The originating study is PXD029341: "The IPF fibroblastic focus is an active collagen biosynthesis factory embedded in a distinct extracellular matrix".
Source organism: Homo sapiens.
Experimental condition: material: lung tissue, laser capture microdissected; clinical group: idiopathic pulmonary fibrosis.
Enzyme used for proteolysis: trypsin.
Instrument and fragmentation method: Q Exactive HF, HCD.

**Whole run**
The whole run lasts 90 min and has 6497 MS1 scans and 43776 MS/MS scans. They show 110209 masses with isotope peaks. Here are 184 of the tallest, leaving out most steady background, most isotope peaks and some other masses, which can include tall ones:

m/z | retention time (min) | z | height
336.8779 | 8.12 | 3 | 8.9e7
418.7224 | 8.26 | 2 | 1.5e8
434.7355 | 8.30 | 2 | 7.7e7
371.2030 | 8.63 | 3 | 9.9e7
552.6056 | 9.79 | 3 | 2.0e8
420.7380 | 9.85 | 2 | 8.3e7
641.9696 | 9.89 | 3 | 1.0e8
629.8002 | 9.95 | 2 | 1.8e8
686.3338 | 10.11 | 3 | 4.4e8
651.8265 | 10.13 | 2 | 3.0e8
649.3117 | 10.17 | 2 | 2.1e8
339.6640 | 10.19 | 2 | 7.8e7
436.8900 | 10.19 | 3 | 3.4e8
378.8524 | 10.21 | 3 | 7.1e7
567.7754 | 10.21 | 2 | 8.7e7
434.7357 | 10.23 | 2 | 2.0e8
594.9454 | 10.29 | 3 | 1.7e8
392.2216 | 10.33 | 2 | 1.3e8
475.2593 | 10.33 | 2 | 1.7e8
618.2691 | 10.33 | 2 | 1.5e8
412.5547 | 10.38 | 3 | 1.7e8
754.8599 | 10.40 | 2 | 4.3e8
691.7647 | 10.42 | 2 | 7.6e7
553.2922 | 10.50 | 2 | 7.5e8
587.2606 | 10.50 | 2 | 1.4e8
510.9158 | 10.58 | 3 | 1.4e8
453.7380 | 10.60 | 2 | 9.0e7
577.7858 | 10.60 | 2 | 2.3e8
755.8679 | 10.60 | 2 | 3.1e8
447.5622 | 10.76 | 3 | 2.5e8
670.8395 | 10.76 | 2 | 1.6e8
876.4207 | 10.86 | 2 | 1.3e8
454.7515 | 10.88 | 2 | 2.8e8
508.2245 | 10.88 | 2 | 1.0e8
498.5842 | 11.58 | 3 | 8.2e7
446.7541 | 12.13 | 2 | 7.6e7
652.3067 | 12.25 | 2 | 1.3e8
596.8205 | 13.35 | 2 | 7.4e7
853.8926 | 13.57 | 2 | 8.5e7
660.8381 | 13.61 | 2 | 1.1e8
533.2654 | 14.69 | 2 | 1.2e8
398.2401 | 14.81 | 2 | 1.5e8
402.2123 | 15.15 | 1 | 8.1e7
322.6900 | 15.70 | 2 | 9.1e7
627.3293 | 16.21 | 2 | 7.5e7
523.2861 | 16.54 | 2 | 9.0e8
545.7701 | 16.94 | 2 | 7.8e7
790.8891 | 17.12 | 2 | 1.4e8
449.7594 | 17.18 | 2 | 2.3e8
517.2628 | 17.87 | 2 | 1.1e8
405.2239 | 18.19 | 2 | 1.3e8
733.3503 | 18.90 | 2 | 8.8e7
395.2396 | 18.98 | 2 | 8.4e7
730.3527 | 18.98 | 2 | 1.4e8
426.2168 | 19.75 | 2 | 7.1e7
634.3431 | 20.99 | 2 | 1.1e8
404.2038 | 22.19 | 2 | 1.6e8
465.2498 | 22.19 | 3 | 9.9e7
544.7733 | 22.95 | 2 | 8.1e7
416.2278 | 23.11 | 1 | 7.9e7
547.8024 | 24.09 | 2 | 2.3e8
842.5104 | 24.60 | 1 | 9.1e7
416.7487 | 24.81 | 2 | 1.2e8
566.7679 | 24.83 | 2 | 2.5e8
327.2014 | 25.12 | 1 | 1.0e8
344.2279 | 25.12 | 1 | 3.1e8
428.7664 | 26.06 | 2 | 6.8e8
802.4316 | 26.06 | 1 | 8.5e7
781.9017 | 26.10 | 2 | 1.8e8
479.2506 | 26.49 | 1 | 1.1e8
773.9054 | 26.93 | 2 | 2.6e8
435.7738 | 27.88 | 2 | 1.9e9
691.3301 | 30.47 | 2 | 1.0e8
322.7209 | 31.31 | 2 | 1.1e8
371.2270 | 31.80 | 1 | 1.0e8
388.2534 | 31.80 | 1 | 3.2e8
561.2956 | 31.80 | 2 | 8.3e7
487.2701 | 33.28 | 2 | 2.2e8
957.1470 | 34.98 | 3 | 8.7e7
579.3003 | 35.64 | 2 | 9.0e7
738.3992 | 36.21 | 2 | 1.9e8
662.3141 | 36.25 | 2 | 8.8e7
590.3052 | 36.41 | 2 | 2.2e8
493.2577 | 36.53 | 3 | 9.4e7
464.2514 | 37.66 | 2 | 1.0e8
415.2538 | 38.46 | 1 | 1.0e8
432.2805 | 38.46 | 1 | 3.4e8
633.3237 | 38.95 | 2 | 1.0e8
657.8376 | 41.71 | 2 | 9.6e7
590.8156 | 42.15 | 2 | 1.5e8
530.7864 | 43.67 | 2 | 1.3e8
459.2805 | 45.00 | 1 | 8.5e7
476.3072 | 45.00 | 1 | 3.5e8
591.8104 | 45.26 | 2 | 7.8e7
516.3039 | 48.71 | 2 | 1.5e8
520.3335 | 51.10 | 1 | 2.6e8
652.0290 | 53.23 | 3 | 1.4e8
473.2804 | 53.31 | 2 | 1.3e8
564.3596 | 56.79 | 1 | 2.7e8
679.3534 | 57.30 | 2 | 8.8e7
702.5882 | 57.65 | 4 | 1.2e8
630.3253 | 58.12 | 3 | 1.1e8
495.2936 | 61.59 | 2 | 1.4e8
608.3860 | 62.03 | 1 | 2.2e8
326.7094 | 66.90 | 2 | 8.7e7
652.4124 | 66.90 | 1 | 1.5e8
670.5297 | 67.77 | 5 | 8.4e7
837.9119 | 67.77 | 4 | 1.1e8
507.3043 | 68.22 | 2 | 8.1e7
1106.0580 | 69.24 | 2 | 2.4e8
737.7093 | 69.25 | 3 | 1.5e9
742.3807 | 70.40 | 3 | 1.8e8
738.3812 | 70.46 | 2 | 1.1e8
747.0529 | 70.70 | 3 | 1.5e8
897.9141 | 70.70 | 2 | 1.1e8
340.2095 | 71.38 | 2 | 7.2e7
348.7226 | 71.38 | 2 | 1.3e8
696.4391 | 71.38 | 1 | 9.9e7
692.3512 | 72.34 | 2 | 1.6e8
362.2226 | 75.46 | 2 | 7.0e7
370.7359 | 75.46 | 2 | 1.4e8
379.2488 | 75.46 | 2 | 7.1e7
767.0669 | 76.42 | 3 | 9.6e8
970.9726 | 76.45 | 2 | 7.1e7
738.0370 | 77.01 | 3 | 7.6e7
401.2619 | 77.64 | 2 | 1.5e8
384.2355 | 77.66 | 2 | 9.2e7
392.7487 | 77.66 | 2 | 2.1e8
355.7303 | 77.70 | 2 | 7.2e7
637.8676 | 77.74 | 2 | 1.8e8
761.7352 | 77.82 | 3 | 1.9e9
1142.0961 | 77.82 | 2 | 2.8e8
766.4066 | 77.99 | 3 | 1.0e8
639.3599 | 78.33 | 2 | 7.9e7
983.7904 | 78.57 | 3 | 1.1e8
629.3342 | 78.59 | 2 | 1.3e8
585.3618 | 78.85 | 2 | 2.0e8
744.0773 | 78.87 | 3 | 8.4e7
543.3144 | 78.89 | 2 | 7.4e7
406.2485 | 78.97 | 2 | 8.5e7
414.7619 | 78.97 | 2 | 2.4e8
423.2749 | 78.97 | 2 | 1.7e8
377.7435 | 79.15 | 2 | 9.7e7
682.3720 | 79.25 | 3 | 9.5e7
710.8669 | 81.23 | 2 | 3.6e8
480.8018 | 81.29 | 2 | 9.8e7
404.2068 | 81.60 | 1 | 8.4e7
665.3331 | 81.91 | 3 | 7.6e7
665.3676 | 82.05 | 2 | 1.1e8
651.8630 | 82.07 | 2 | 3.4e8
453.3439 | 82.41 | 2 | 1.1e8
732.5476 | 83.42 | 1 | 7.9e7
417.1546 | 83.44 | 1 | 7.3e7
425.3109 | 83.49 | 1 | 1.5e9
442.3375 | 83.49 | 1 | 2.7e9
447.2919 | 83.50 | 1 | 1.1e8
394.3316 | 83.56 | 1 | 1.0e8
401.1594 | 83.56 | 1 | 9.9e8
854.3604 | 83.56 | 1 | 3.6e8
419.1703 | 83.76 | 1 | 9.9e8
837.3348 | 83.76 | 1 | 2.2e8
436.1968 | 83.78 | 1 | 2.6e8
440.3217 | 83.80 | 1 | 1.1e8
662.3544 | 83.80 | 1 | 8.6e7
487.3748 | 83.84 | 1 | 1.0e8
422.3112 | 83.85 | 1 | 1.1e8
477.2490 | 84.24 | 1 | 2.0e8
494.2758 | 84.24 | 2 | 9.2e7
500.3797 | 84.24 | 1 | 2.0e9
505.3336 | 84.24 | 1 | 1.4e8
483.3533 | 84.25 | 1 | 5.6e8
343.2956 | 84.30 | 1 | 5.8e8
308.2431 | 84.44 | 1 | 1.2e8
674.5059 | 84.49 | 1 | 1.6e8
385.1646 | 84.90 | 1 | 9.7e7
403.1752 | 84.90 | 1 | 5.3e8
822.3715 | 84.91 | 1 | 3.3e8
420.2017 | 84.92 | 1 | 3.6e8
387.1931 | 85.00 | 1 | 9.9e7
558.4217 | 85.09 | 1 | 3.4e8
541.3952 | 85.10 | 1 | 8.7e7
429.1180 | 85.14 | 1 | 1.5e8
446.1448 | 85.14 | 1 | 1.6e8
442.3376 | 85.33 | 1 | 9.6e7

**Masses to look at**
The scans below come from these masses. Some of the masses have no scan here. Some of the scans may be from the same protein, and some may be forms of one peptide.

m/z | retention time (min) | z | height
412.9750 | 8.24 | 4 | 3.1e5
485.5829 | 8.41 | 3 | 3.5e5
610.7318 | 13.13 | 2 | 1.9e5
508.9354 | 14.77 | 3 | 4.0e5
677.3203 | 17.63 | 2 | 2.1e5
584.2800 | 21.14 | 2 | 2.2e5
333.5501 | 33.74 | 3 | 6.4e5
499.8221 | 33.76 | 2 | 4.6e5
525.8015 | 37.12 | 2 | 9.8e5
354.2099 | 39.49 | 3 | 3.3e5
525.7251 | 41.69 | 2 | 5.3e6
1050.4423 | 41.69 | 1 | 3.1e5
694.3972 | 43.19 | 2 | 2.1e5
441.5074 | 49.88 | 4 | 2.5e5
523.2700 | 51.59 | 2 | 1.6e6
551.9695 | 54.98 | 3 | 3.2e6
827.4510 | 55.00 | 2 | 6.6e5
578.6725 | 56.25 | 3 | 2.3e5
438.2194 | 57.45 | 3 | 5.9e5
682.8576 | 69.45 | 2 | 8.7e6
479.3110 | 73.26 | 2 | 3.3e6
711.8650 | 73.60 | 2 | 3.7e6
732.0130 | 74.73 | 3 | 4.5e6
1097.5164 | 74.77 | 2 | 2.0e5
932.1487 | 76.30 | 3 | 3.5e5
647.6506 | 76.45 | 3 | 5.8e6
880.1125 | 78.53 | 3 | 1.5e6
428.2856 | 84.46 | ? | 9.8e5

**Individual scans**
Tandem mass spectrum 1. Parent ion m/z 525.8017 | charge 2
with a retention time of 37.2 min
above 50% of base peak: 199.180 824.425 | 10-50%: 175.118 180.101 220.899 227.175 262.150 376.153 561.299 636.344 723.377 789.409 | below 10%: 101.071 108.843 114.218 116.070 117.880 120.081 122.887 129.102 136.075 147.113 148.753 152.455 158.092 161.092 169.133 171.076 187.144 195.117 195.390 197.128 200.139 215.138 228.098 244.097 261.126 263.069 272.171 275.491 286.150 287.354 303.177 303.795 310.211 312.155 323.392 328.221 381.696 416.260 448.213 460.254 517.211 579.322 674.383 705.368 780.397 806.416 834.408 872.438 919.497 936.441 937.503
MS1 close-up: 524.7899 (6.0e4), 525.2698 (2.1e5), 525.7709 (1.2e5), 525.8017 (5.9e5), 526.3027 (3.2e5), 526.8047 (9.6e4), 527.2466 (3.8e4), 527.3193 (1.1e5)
Ions assigned: 175.118 y1 +R; 303.177 y2 +Q; 416.260 y3 +L; 579.322 y4 +Y; 636.344 y5 +G; 723.377 y6 +S; 824.425 y7 +T; 937.503 y8 +L; 227.175 b2 +LL; 328.221 b3 +T; 158.092 y1-NH3; 286.150 y2-NH3; 705.368 y6-H2O; 806.416 y7-H2O; 919.497 y8-H2O; 460.254 y8-H2O++; 310.211 b3-H2O; 199.180 a2; 187.144 int LT-CO; 197.128 int LT-H2O; 215.138 int LT; 101.071 imm. Q; 136.075 imm. Y
First choice: LLTSGYLQR (confident)
Source protein: Ubiquitin thioesterase OTUB1 (OTUB1, Q96FW1)

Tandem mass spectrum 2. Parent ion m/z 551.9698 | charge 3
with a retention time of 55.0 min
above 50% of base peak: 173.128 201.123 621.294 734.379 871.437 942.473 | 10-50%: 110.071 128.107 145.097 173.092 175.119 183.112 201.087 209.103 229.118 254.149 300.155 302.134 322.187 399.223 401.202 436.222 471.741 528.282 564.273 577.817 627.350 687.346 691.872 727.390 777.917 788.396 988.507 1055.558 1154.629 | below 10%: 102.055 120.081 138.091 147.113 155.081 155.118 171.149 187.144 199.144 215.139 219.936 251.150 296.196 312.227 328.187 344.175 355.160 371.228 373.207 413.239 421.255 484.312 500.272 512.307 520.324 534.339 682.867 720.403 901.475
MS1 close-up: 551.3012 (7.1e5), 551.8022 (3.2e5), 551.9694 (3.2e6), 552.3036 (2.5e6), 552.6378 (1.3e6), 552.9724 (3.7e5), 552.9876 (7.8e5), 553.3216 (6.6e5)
Ions assigned: 175.119 y1 +R; 564.273 y6; 621.294 y7 +G; 734.379 y8 +L; 871.437 y9 +H; 436.222 y9++; 942.473 y10 +A; 471.741 y10++; 1055.558 y11 +L; 528.282 y11++; 1154.629 y12 +V; 577.817 y12++; 627.350 y13++ +V; 691.872 y14++ +E; 727.390 y15++ +A; 777.917 y16++ +T; 201.123 b2 +VT; 401.202 b4 +AE; 500.272 b5 +V; 682.867 y14-H2O++; 183.112 b2-H2O; 254.149 b3-H2O; 173.128 a2; 373.207 a4; 145.097 int TA-CO; 155.081 int TA-H2O; 171.149 int VV-CO; 173.092 int TA; 199.144 int VV; 201.087 int AE; 209.103 int AH; 229.118 int EV; 251.150 int HL; 300.155 int AEV; 302.134 int TAE; 312.227 int VVL; 322.187 int LAH; 328.187 int EVV; 399.223 int AEVV; 421.255 int VLAH; 102.055 imm. E; 110.071 imm. H
First choice: VTAEVVLAHLGGGSTSR (confident)
Source protein: Dolichyl-diphosphooligosaccharide--protein glycosyltransferase subunit 1 (RPN1, P04843)

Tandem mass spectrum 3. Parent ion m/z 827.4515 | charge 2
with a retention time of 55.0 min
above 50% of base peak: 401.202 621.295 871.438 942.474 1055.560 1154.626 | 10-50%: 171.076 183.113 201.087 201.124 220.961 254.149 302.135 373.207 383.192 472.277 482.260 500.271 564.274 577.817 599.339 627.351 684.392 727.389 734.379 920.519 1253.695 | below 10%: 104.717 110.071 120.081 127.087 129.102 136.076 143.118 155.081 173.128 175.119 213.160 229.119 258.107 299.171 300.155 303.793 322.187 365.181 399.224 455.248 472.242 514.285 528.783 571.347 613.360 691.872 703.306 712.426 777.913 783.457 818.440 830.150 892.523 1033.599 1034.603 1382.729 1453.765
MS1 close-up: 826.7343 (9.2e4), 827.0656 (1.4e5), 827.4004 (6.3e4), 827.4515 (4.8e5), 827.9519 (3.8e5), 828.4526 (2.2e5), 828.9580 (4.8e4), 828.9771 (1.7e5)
The same neutral mass as scan 2, at another charge and at about the same time. Recurring here: that scan's y10, y11, y12, y12++, y13++, y14++, y15++ and y16++.
Ions assigned: 175.119 y1 +R; 564.274 y6; 621.295 y7 +G; 734.379 y8 +L; 871.438 y9 +H; 942.474 y10 +A; 1055.560 y11 +L; 1154.626 y12 +V; 577.817 y12++; 1253.695 y13 +V; 627.351 y13++; 1382.729 y14 +E; 691.872 y14++; 1453.765 y15 +A; 727.389 y15++; 777.913 y16++ +T; 201.124 b2 +VT; 401.202 b4 +AE; 500.271 b5 +V; 599.339 b6 +V; 712.426 b7 +L; 783.457 b8 +A; 920.519 b9 +H; 1033.599 b10 +L; 183.113 b2-H2O; 254.149 b3-H2O; 383.192 b4-H2O; 482.260 b5-H2O; 173.128 a2; 373.207 a4; 472.277 a5; 571.347 a6; 892.523 a9; 818.440 prec-H2O++; 201.087 int AE; 213.160 int VL; 229.119 int EV; 300.155 int AEV; 302.135 int TAE; 322.187 int LAH; 399.224 int AEVV; 110.071 imm. H; 1034.603 b10 iso1
First choice: VTAEVVLAHLGGGSTSR (confident)
Source protein: Dolichyl-diphosphooligosaccharide--protein glycosyltransferase subunit 1 (RPN1, P04843)

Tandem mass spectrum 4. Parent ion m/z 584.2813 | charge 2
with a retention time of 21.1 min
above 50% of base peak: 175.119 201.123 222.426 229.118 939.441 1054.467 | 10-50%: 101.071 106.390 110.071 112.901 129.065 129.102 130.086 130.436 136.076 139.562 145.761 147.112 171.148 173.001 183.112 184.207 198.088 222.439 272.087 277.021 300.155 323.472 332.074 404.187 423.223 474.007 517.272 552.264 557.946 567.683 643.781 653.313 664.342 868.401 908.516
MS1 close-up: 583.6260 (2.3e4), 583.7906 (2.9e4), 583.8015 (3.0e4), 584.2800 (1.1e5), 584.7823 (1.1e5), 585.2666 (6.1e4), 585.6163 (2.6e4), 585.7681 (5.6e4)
Ions assigned: 147.112 y1 +K; 423.223 y3 +FE; 552.264 y4 +E; 653.313 y5 +T; 868.401 y7 +SQ; 939.441 y8 +A; 1054.467 y9 +D; 229.118 b2 +ID; 300.155 b3 +A; 129.102 y1-H2O; 130.086 y1-NH3; 201.123 a2; 101.071 imm. Q
First choice: IDASQTEFEK (confident)
Source protein: Protein transport protein Sec31A (SEC31A, O94979)

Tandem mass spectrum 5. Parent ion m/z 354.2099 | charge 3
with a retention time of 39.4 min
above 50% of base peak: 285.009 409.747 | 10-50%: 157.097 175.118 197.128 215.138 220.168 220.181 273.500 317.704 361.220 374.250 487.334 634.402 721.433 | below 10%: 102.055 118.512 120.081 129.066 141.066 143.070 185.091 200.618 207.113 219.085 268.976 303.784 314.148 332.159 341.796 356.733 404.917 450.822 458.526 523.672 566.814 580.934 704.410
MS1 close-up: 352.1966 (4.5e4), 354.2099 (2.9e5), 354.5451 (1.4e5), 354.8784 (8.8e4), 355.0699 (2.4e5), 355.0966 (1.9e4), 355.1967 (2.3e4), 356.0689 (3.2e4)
Ions assigned: 175.118 y1 +R; 374.250 y3 +GK[Methyl]; 487.334 y4 +L; 634.402 y5 +F; 317.704 y5++; 721.433 y6 +S; 361.220 y6++; 409.747 y7++ +P; 273.500 y7+++; 704.410 y6-NH3; 102.055 a1; 215.138 a2; 157.097 int PS-CO; 185.091 int PS; 314.148 int PSF-H2O; 332.159 int PSF; 120.081 imm. F
First choice: ELPSFLGK[Methyl]R (probable)
Source protein: Protein S100-A4 (S100A4, P26447)

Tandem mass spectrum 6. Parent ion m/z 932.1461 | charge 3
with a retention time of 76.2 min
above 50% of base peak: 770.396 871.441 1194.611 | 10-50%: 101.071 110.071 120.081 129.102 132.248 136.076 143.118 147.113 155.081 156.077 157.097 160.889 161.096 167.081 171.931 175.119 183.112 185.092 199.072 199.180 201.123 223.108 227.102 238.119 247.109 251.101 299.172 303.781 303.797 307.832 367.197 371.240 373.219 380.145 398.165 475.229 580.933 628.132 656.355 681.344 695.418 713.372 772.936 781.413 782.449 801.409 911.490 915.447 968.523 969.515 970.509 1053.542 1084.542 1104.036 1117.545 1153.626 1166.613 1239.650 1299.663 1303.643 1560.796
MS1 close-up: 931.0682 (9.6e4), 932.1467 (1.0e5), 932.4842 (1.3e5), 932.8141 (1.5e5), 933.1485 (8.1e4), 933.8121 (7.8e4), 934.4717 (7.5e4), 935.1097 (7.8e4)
Ions assigned: 175.119 y1 +R; 373.219 y3 +PT; 656.355 y5 +PW; 713.372 y6 +G; 770.396 y7 +G; 871.441 y8 +T; 970.509 y9 +V; 1117.545 y10 +M[Oxidation]; 1303.643 y12 +SV; 371.240 b3 +RLT; 695.418 b7; 782.449 b8 +S; 911.490 b9 +E; 968.523 b10 +G; 1194.611 b12 +PE; 1053.542 y10-CH4SO; 1239.650 y12-CH4SO; 681.344 b14-NH3++; 1560.796 b16-H2O; 1166.613 a12; 155.081 int GP; 157.097 int PS-CO; 167.081 int PS-H2O; 183.112 int LS-H2O; 185.092 int PS; 201.123 int LS; 227.102 int PE; 247.109 int VM[Oxidation]
First choice: RLTGPGLSEGPEPSISVM[Oxidation]VTGGPWPTR (confident)
Source protein: Marginal zone B- and B1-cell-specific protein (MZB1, Q8WU39)

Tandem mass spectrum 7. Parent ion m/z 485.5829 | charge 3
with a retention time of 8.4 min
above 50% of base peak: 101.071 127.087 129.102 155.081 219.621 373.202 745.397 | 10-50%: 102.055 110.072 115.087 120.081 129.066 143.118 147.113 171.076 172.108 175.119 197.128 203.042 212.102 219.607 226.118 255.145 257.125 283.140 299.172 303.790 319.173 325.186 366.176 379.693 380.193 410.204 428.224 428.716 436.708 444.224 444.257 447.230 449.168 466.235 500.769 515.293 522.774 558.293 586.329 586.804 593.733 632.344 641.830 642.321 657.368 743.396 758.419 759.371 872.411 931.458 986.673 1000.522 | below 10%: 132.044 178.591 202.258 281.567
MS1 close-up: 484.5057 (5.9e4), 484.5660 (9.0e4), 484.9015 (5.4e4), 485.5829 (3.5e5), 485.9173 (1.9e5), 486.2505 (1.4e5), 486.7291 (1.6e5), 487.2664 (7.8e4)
Ions assigned: 175.119 y1 +R; 319.173 y3 +GS; 447.230 y4 +Q; 632.344 y6 +GK; 745.397 y7 +P[Oxidation]; 373.202 y7++; 931.458 y9 +GE; 466.235 y9++; 522.774 y10++ +L; 558.293 y11++ +A; 586.804 y12++ +G; 155.081 b2 +GP; 283.140 b3 +Q; 428.716 y8-H2O++; 641.830 y13-H2O++; 642.321 y13-NH3++; 127.087 a2; 255.145 a3; 129.066 int GA; 171.076 int P[Oxidation]G; 226.118 int PQ; 257.125 int QGA; 299.172 int P[Oxidation]GK; 101.071 imm. Q; 102.055 imm. E
First choice: GPQGALGEP[Oxidation]GKQGSR (probable)
Source protein: Collagen alpha-2(VI) chain (COL6A2, P12110)

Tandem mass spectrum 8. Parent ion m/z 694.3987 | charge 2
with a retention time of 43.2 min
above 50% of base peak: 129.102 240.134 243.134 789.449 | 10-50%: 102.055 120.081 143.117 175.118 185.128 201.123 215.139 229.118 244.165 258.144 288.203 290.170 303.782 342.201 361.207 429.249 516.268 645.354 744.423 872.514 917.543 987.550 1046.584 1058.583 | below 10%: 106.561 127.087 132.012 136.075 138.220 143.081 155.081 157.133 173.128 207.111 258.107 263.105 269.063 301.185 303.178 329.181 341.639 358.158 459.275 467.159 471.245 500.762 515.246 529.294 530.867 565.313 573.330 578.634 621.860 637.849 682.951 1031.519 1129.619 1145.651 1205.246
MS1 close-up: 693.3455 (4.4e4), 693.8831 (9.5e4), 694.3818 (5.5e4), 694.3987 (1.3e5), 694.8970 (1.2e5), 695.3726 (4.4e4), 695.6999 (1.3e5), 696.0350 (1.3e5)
Ions assigned: 290.170 y2 +K[Methyl]E; 361.207 y3 +A; 789.449 y7; 917.543 y8 +K; 459.275 y8++; 1046.584 y9 +E; 1145.651 y10 +V; 573.330 y10++; 637.849 y11++ +E; 243.134 b2 +IE; 342.201 b3 +V; 471.245 b4 +E; 215.139 a2; 358.158 int EVE; 429.249 int PFAI; 102.055 imm. E; 120.081 imm. F
First choice: IEVEKPFAIAK[Methyl]E (likely); or IEVEKPFAIAKE[Methyl] (unlikely)
Source protein: Peptidyl-prolyl cis-trans isomerase B (PPIB, P23284)

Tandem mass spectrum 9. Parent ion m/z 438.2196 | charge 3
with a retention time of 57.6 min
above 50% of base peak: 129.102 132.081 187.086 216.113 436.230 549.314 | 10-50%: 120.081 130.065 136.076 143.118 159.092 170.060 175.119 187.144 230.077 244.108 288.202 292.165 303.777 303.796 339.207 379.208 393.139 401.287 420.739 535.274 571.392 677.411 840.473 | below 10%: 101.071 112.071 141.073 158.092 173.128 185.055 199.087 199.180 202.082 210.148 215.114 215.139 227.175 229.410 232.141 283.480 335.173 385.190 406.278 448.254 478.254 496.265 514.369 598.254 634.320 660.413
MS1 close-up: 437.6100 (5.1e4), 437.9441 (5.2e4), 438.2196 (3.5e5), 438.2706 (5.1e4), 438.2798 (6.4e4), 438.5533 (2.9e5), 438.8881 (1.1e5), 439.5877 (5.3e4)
Ions assigned: 175.119 y1 +R; 232.141 y2 +G; 379.208 y3 +F; 436.230 y4 +G; 549.314 y5 +L; 677.411 y6 +K; 339.207 y6++; 840.473 y7 +Y; 420.739 y7++; 478.254 y8++ +D; 535.274 y9++ +N; 244.108 b2 +GW; 158.092 y1-NH3; 215.114 y2-NH3; 216.113 a2; 202.082 int ND-CO; 230.077 int ND; 292.165 int YK; 393.139 int NDY; 120.081 imm. F; 136.076 imm. Y; 159.092 imm. W
First choice: GWNDYKLGFGR (confident)
Source protein: Microfibril-associated glycoprotein 4 (MFAP4, P55083)

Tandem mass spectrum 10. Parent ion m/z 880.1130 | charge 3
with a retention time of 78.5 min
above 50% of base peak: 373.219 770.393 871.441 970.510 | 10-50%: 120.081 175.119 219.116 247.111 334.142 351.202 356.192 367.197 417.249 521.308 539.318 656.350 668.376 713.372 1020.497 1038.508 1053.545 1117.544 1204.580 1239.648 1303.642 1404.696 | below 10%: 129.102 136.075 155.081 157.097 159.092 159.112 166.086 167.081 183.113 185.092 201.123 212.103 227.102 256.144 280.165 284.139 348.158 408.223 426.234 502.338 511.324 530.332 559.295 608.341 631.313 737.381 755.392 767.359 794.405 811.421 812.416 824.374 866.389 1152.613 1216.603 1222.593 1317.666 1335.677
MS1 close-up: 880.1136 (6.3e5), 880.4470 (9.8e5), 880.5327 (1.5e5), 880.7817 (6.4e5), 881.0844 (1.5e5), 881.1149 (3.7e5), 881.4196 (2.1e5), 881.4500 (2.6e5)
Compared with scan 6, this peptide measures about 156.10 Da lighter. Recurring here: scan 6's y3, y5, y6, y7, y8, y9, y10 and y12. Shifted by that mass: that scan's b7 to 539.318 (b6 here), b9 to 755.392 (b8 here), b10 to 812.416 (b9 here), b12 to 1038.508 (b11 here).
Ions assigned: 175.119 y1 +R; 373.219 y3 +PT; 559.295 y4 +W; 656.350 y5 +P; 713.372 y6 +G; 770.393 y7 +G; 871.441 y8 +T; 970.510 y9 +V; 1117.544 y10 +M[Oxidation]; 1216.603 y11 +V; 1303.642 y12 +S; 426.234 b5; 539.318 b6 +L; 755.392 b8 +SE; 812.416 b9 +G; 1038.508 b11 +PE; 1222.593 b13 +PS; 1335.677 b14 +I; 356.192 y3-NH3; 1053.545 y10-CH4SO; 1152.613 y11-CH4SO; 1239.648 y12-CH4SO; 351.202 b4-H2O; 408.223 b5-H2O; 521.308 b6-H2O; 608.341 b7-H2O; 737.381 b8-H2O; 794.405 b9-H2O; 1020.497 b11-H2O; 1204.580 b13-H2O; 1317.666 b14-H2O; 1404.696 b15-H2O; 511.324 a6; 155.081 int GP; 157.097 int PS-CO; 167.081 int PS-H2O; 183.113 int LS-H2O; 185.092 int PS; 201.123 int LS; 212.103 int GPG; 219.116 int VM[Oxidation]-CO; 227.102 int PE; 247.111 int VM[Oxidation]; 256.144 int PW-CO; 284.139 int PW; 334.142 int SVM[Oxidation]; 348.158 int M[Oxidation]VT; 631.313 int PSISVM[Oxidation]; 159.092 imm. W
First choice: LTGPGLSEGPEPSISVM[Oxidation]VTGGPWPTR (confident)
Source protein: Marginal zone B- and B1-cell-specific protein (MZB1, Q8WU39)

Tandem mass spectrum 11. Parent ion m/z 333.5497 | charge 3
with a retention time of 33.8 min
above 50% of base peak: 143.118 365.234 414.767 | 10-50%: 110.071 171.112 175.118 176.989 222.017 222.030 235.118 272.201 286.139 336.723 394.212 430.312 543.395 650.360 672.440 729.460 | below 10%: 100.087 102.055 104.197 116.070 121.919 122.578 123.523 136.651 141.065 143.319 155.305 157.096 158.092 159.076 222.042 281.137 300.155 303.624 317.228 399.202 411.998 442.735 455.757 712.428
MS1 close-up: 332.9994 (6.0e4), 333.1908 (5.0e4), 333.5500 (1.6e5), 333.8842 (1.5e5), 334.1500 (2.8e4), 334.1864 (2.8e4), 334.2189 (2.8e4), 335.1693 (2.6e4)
Ions assigned: 175.118 y1 +R; 317.228 y2 +K[Methyl]; 430.312 y3 +I; 543.395 y4 +I; 272.201 y4++; 672.440 y5 +E; 336.723 y5++; 729.460 y6 +G; 365.234 y6++; 414.767 y7++ +V; 171.112 b2 +GL; 158.092 y1-NH3; 712.428 y6-NH3; 143.118 a2; 157.096 int VG; 286.139 int VGE; 300.155 int GEI; 102.055 imm. E
First choice: GLVGEIIK[Methyl]R (probable)
Source protein: Nucleoside diphosphate kinase A (NME1, P15531) (or a close relative)

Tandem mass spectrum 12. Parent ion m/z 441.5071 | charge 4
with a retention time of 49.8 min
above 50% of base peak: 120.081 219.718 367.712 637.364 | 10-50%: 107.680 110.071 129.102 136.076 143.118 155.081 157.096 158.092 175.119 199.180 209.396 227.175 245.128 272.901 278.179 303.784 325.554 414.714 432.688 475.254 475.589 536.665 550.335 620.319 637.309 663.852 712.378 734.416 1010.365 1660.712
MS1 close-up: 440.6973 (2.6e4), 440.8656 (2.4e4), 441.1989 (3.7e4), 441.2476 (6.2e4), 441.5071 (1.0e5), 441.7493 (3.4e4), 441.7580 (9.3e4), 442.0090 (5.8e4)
Ions assigned: -
First choice: no confident match

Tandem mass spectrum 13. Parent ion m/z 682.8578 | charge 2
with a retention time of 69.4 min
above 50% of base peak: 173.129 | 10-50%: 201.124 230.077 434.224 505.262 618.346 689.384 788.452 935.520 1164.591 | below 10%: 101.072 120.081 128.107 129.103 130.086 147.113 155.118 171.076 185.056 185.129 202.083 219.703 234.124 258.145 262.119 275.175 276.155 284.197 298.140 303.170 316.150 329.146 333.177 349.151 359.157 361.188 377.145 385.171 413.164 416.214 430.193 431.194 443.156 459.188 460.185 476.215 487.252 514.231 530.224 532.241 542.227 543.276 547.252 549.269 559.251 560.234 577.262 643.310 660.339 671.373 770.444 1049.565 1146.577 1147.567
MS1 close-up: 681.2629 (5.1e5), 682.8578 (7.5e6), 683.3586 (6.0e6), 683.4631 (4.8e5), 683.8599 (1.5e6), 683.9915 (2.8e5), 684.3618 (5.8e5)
Ions assigned: 147.113 y1 +K; 276.155 y2 +E; 333.177 y3 +G; 434.224 y4 +T; 505.262 y5 +A; 618.346 y6 +L; 689.384 y7 +A; 788.452 y8 +V; 935.520 y9 +F; 1049.565 y10 +N; 1164.591 y11 +D; 201.124 b2 +TV; 316.150 b3 +D; 430.193 b4 +N; 577.262 b5 +F; 129.103 y1-H2O; 130.086 y1-NH3; 258.145 y2-H2O; 416.214 y4-H2O; 487.252 y5-H2O; 671.373 y7-H2O; 770.444 y8-H2O; 1146.577 y11-H2O; 1147.567 y11-NH3; 298.140 b3-H2O; 413.164 b4-NH3; 559.251 b5-H2O; 560.234 b5-NH3; 173.129 a2; 549.269 a5; 185.129 int AL; 202.083 int DN-CO; 230.077 int DN; 234.124 int NF-CO; 262.119 int NF; 284.197 int VAL; 329.146 int VDN; 359.157 int ATGE; 361.188 int NFV; 377.145 int DNF; 476.215 int VDNF; 120.081 imm. F
First choice: TVDNFVALATGEK (confident)
Source protein: Peptidyl-prolyl cis-trans isomerase B (PPIB, P23284)

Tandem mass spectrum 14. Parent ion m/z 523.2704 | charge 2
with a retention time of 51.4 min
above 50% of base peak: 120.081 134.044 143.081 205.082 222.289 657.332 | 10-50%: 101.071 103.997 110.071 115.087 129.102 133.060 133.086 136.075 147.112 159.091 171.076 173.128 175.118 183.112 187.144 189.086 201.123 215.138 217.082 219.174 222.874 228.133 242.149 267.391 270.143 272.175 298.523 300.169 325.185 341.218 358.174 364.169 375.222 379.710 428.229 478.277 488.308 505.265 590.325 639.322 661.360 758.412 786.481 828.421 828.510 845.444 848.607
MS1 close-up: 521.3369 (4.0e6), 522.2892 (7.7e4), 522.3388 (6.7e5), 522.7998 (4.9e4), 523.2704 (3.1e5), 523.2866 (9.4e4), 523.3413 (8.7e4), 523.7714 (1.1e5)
Ions assigned: -
First choice: no confident match

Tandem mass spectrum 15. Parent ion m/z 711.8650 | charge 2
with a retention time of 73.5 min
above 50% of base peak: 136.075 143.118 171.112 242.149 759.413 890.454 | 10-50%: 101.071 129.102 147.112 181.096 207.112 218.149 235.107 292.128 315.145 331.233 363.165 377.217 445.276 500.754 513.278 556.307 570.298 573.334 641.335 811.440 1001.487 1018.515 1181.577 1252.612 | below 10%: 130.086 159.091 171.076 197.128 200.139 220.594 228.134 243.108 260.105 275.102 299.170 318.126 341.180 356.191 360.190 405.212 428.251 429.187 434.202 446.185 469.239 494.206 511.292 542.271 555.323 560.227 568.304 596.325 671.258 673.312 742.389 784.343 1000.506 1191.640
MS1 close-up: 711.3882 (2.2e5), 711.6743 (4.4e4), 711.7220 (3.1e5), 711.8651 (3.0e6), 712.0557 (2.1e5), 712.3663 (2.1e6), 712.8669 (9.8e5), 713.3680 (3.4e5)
Ions assigned: 147.112 y1 +K; 218.149 y2 +A; 331.233 y3 +L; 445.276 y4 +N; 573.334 y5 +Q; 759.413 y6 +W; 890.454 y7 +M; 1018.515 y8 +Q; 1181.577 y9 +Y; 1252.612 y10 +A; 171.112 b2 +AV; 242.149 b3 +A; 405.212 b4 +Y; 129.102 y1-H2O; 130.086 y1-NH3; 200.139 y2-H2O; 428.251 y4-NH3; 556.307 y5-NH3; 742.389 y6-NH3; 1001.487 y8-NH3; 143.118 a2; 377.217 a4; 207.112 int AY-CO; 228.134 int NL; 235.107 int AY; 243.108 int QN; 260.105 int QM; 292.128 int YQ; 299.170 int NLA; 315.145 int WQ; 318.126 int MW; 356.191 int QNL; 363.165 int AYQ; 429.187 int WQN; 446.185 int QMW; 494.206 int AYQM; 542.271 int WQNL; 560.227 int MWQN; 101.071 imm. Q; 136.075 imm. Y; 159.091 imm. W
First choice: AVAYQMWQNLAK (confident)
Source protein: Marginal zone B- and B1-cell-specific protein (MZB1, Q8WU39)

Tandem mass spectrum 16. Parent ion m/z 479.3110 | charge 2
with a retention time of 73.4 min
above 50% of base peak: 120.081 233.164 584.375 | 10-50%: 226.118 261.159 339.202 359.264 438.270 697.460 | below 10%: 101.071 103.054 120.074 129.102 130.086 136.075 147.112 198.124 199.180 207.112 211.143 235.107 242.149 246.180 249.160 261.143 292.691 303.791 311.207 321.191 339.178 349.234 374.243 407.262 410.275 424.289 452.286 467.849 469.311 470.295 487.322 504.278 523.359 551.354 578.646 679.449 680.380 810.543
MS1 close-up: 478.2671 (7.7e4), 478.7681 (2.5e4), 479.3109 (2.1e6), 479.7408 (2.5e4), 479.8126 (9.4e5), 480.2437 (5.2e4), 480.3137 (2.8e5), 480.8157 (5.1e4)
Ions assigned: 147.112 y1 +K; 246.180 y2 +V; 359.264 y3 +I; 487.322 y4 +Q; 584.375 y5 +P; 292.691 y5++; 697.460 y6 +I; 349.234 y6++; 810.543 y7 +I; 261.159 b2 +FI; 374.243 b3 +I; 129.102 y1-H2O; 130.086 y1-NH3; 469.311 y4-H2O; 470.295 y4-NH3; 233.164 a2; 198.124 int PQ-CO; 211.143 int IP; 226.118 int PQ; 242.149 int QI; 339.202 int IPQ; 438.270 int PQIV; 452.286 int IIPQ; 101.071 imm. Q; 120.081 imm. F
First choice: FIIPQIVK (confident)
Source protein: L-lactate dehydrogenase B chain (LDHB, P07195)

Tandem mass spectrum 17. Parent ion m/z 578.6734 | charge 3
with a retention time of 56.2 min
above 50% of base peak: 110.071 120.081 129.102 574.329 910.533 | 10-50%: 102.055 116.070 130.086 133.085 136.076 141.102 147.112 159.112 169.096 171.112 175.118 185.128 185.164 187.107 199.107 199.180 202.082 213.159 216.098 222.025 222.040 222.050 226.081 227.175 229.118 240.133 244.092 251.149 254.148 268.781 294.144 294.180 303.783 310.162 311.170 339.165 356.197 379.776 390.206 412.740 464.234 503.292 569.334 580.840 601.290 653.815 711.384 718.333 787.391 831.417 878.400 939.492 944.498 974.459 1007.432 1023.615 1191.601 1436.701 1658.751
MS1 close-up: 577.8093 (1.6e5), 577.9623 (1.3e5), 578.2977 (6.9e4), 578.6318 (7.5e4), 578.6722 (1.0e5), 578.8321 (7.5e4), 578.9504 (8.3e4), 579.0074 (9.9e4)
Ions assigned: -
First choice: no confident match

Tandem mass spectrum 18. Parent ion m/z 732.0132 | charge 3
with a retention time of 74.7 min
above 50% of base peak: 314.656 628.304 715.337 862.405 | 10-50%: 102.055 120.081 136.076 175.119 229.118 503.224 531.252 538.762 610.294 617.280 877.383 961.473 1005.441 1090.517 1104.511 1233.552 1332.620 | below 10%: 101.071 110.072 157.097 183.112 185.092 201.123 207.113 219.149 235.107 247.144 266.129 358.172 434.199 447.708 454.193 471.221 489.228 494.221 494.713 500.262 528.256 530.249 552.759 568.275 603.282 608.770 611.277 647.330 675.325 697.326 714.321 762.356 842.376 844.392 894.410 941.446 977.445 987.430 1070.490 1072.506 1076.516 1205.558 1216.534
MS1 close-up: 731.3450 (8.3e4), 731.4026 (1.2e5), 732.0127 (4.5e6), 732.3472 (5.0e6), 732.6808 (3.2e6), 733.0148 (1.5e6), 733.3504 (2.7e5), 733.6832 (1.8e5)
Ions assigned: 175.119 y1 +R; 434.199 y4 +GSD; 531.252 y5 +P; 266.129 y5++; 628.304 y6 +P; 314.656 y6++; 715.337 y7 +S; 358.172 y7++; 862.405 y8 +F; 961.473 y9 +V; 1090.517 y10 +E; 528.256 b5; 675.325 b6 +F; 762.356 b7 +S; 877.383 b8 +D; 1005.441 b9 +Q; 503.224 b9++; 1104.511 b10 +V; 552.759 b10++; 1233.552 b11 +E; 617.280 b11++; 1332.620 b12 +V; 610.294 y6-H2O; 611.277 y6-NH3; 697.326 y7-H2O; 844.392 y8-H2O; 1072.506 y10-H2O; 987.430 b9-H2O; 494.221 b9-H2O++; 494.713 b9-NH3++; 1216.534 b11-NH3; 608.770 b11-NH3++; 500.262 a5; 647.330 a6; 977.445 a9; 1076.516 a10; 1205.558 a11; 157.097 int SP-CO; 185.092 int SP; 201.123 int VE-CO; 207.113 int FS-CO; 219.149 int VF-CO; 229.118 int VE; 235.107 int FS; 247.144 int VF; 454.193 int PPGSD; 101.071 imm. Q; 102.055 imm. E; 110.072 imm. H; 120.081 imm. F; 136.076 imm. Y
First choice: YGGLHFSDQVEVFSPPGSDR (confident)
Source protein: Collagen alpha-2(VI) chain (COL6A2, P12110)

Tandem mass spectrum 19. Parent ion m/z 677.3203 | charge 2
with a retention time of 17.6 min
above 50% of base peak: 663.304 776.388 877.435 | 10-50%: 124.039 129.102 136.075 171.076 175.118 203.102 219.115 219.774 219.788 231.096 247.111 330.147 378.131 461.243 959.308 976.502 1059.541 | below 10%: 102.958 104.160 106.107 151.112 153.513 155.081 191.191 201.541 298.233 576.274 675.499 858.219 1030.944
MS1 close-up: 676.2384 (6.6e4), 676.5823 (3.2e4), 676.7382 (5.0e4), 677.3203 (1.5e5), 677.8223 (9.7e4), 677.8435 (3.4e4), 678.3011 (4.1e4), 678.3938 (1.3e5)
Ions assigned: 175.118 y1 +R; 461.243 y4 +ASQ; 576.274 y5 +D; 663.304 y6 +S; 776.388 y7 +I; 877.435 y8 +T; 976.502 y9 +V; 231.096 b2 +TE; 378.131 b3 +M[Oxidation]; 1059.541 y10-CH4SO; 203.102 a2; 219.115 int M[Oxidation]V-CO; 247.111 int M[Oxidation]V
First choice: TEM[Oxidation]VTISDASQR (confident)
Source protein: Band 4.1-like protein 2 (EPB41L2, O43491)

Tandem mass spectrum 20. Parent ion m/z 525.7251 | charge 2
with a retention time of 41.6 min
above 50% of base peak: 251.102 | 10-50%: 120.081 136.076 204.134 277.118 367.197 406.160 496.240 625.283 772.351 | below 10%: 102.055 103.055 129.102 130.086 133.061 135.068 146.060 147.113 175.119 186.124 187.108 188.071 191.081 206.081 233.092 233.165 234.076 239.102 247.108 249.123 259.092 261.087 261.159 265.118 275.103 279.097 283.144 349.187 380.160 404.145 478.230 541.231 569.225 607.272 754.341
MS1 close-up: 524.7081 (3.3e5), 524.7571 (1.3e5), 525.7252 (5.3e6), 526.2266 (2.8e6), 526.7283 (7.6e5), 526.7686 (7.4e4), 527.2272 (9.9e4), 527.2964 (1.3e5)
Ions assigned: 147.113 y1 +K; 204.134 y2 +G; 367.197 y3 +Y; 496.240 y4 +E; 625.283 y5 +E; 772.351 y6 +F; 279.097 b2 +DY; 129.102 y1-H2O; 130.086 y1-NH3; 186.124 y2-H2O; 187.108 y2-NH3; 349.187 y3-H2O; 478.230 y4-H2O; 607.272 y5-H2O; 754.341 y6-H2O; 261.087 b2-H2O; 251.102 a2; 249.123 int FE-CO; 259.092 int EE; 277.118 int FE; 406.160 int FEE; 569.225 int YFEE; 102.055 imm. E; 120.081 imm. F; 136.076 imm. Y
First choice: DYFEEYGK (confident)
Source protein: Heterogeneous nuclear ribonucleoproteins A2/B1 (HNRNPA2B1, P22626)

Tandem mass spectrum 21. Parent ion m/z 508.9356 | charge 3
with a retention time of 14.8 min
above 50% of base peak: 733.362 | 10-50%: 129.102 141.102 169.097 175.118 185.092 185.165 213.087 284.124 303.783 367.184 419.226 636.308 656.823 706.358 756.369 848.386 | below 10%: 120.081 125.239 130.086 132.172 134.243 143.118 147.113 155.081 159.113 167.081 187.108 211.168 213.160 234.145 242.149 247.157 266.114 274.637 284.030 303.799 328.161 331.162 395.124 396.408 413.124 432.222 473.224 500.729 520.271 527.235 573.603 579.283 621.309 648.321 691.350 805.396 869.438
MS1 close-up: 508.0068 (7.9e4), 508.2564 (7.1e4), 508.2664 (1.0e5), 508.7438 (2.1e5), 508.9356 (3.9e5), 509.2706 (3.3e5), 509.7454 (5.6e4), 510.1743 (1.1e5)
Ions assigned: -
First choice: unassigned

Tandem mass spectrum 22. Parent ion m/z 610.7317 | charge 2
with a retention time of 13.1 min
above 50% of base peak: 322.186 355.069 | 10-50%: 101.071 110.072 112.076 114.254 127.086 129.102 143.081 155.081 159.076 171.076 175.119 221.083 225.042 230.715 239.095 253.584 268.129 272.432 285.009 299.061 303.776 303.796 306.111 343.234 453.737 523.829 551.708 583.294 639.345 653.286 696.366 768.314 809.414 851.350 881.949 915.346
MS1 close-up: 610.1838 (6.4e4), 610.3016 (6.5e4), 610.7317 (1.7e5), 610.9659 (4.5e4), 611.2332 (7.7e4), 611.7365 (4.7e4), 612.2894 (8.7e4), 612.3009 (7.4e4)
Ions assigned: 175.119 y1 +R; 322.186 y2 +F; 653.286 y5 +TDD; 768.314 y6 +D; 915.346 y7 +M[Oxidation]; 159.076 b2 +TG; 306.111 b3 +M[Oxidation]; 851.350 y7-CH4SO
First choice: TGM[Oxidation]M[Oxidation]DTDDFR (confident)
Source protein: Isoform 2 of Alpha-actinin-1 (ACTN1, P12814-2) (or a close relative)

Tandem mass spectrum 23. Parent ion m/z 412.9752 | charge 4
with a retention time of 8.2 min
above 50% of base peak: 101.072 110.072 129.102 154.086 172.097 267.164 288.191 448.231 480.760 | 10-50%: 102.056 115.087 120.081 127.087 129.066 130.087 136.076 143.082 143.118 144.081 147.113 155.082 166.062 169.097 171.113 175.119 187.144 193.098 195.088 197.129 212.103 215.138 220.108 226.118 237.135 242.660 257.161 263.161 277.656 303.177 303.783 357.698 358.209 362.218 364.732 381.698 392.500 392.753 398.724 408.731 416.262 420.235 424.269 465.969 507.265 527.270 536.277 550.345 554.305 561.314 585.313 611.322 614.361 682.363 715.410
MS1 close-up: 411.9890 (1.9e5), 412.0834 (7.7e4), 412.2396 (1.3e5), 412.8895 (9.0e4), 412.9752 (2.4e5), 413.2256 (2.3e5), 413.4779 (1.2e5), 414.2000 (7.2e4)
Ions assigned: 147.113 y1 +K; 358.209 y3 +PN; 614.361 y5 +NK[Methyl]; 715.410 y6 +T; 408.731 y7++ +T; 480.760 y9++ +SG; 237.135 b2 +VH; 448.231 b5 +GPG; 561.314 b6 +I; 129.102 y1-H2O; 130.087 y1-NH3; 536.277 y10-NH3++; 420.235 a5; 212.103 int GPG; 101.072 imm. Q; 110.072 imm. H
First choice: VHGPGIQSGTTNK[Methyl]PNK (probable)
Source protein: Filamin-A (FLNA, P21333)

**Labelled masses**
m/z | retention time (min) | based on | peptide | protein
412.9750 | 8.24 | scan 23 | VHGPGIQSGTTNK[Methyl]PNK | FLNA
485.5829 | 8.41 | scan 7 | GPQGALGEP[Oxidation]GKQGSR | COL6A2
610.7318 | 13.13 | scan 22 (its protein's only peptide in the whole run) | TGM[Oxidation]M[Oxidation]DTDDFR | ACTN1 (or a close relative) (rests on one peptide)
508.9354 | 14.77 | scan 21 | unknown | -
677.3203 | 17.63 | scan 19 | TEM[Oxidation]VTISDASQR | EPB41L2
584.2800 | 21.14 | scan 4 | IDASQTEFEK | SEC31A
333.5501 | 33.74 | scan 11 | GLVGEIIK[Methyl]R | NME1 (or a close relative)
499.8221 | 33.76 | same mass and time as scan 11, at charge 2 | GLVGEIIK[Methyl]R | NME1 (or a close relative)
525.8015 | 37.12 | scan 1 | LLTSGYLQR | OTUB1
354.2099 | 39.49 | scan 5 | ELPSFLGK[Methyl]R | S100A4
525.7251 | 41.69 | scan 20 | DYFEEYGK | HNRNPA2B1
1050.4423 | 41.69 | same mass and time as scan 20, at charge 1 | DYFEEYGK | HNRNPA2B1
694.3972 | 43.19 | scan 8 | IEVEKPFAIAK[Methyl]E (site uncertain) | PPIB
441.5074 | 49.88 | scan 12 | unknown | -
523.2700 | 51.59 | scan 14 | unknown | -
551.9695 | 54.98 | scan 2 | VTAEVVLAHLGGGSTSR | RPN1
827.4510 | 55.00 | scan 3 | VTAEVVLAHLGGGSTSR | RPN1
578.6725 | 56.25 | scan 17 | unknown | -
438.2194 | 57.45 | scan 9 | GWNDYKLGFGR | MFAP4
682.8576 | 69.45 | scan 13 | TVDNFVALATGEK | PPIB
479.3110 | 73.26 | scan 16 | FIIPQIVK | LDHB
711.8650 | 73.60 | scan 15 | AVAYQMWQNLAK | MZB1
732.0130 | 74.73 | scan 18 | YGGLHFSDQVEVFSPPGSDR | COL6A2
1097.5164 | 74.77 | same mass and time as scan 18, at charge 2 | YGGLHFSDQVEVFSPPGSDR | COL6A2
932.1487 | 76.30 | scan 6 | RLTGPGLSEGPEPSISVM[Oxidation]VTGGPWPTR | MZB1
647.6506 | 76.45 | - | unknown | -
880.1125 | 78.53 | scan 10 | LTGPGLSEGPEPSISVM[Oxidation]VTGGPWPTR | MZB1
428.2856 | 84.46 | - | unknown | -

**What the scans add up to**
- Scans 6, 10 and 15: 3 peptides of Marginal zone B- and B1-cell-specific protein (MZB1, Q8WU39). These scans cover residues 55-66 and 112-138 of its 189 residues.
- Scans 7 and 18: 2 peptides of Collagen alpha-2(VI) chain (COL6A2, P12110). These scans cover residues 96-115 and 475-489 of its 1019 residues.
- Scans 8 and 13: 2 peptides of Peptidyl-prolyl cis-trans isomerase B (PPIB, P23284). These scans cover residues 72-84 and 205-216 of its 216 residues.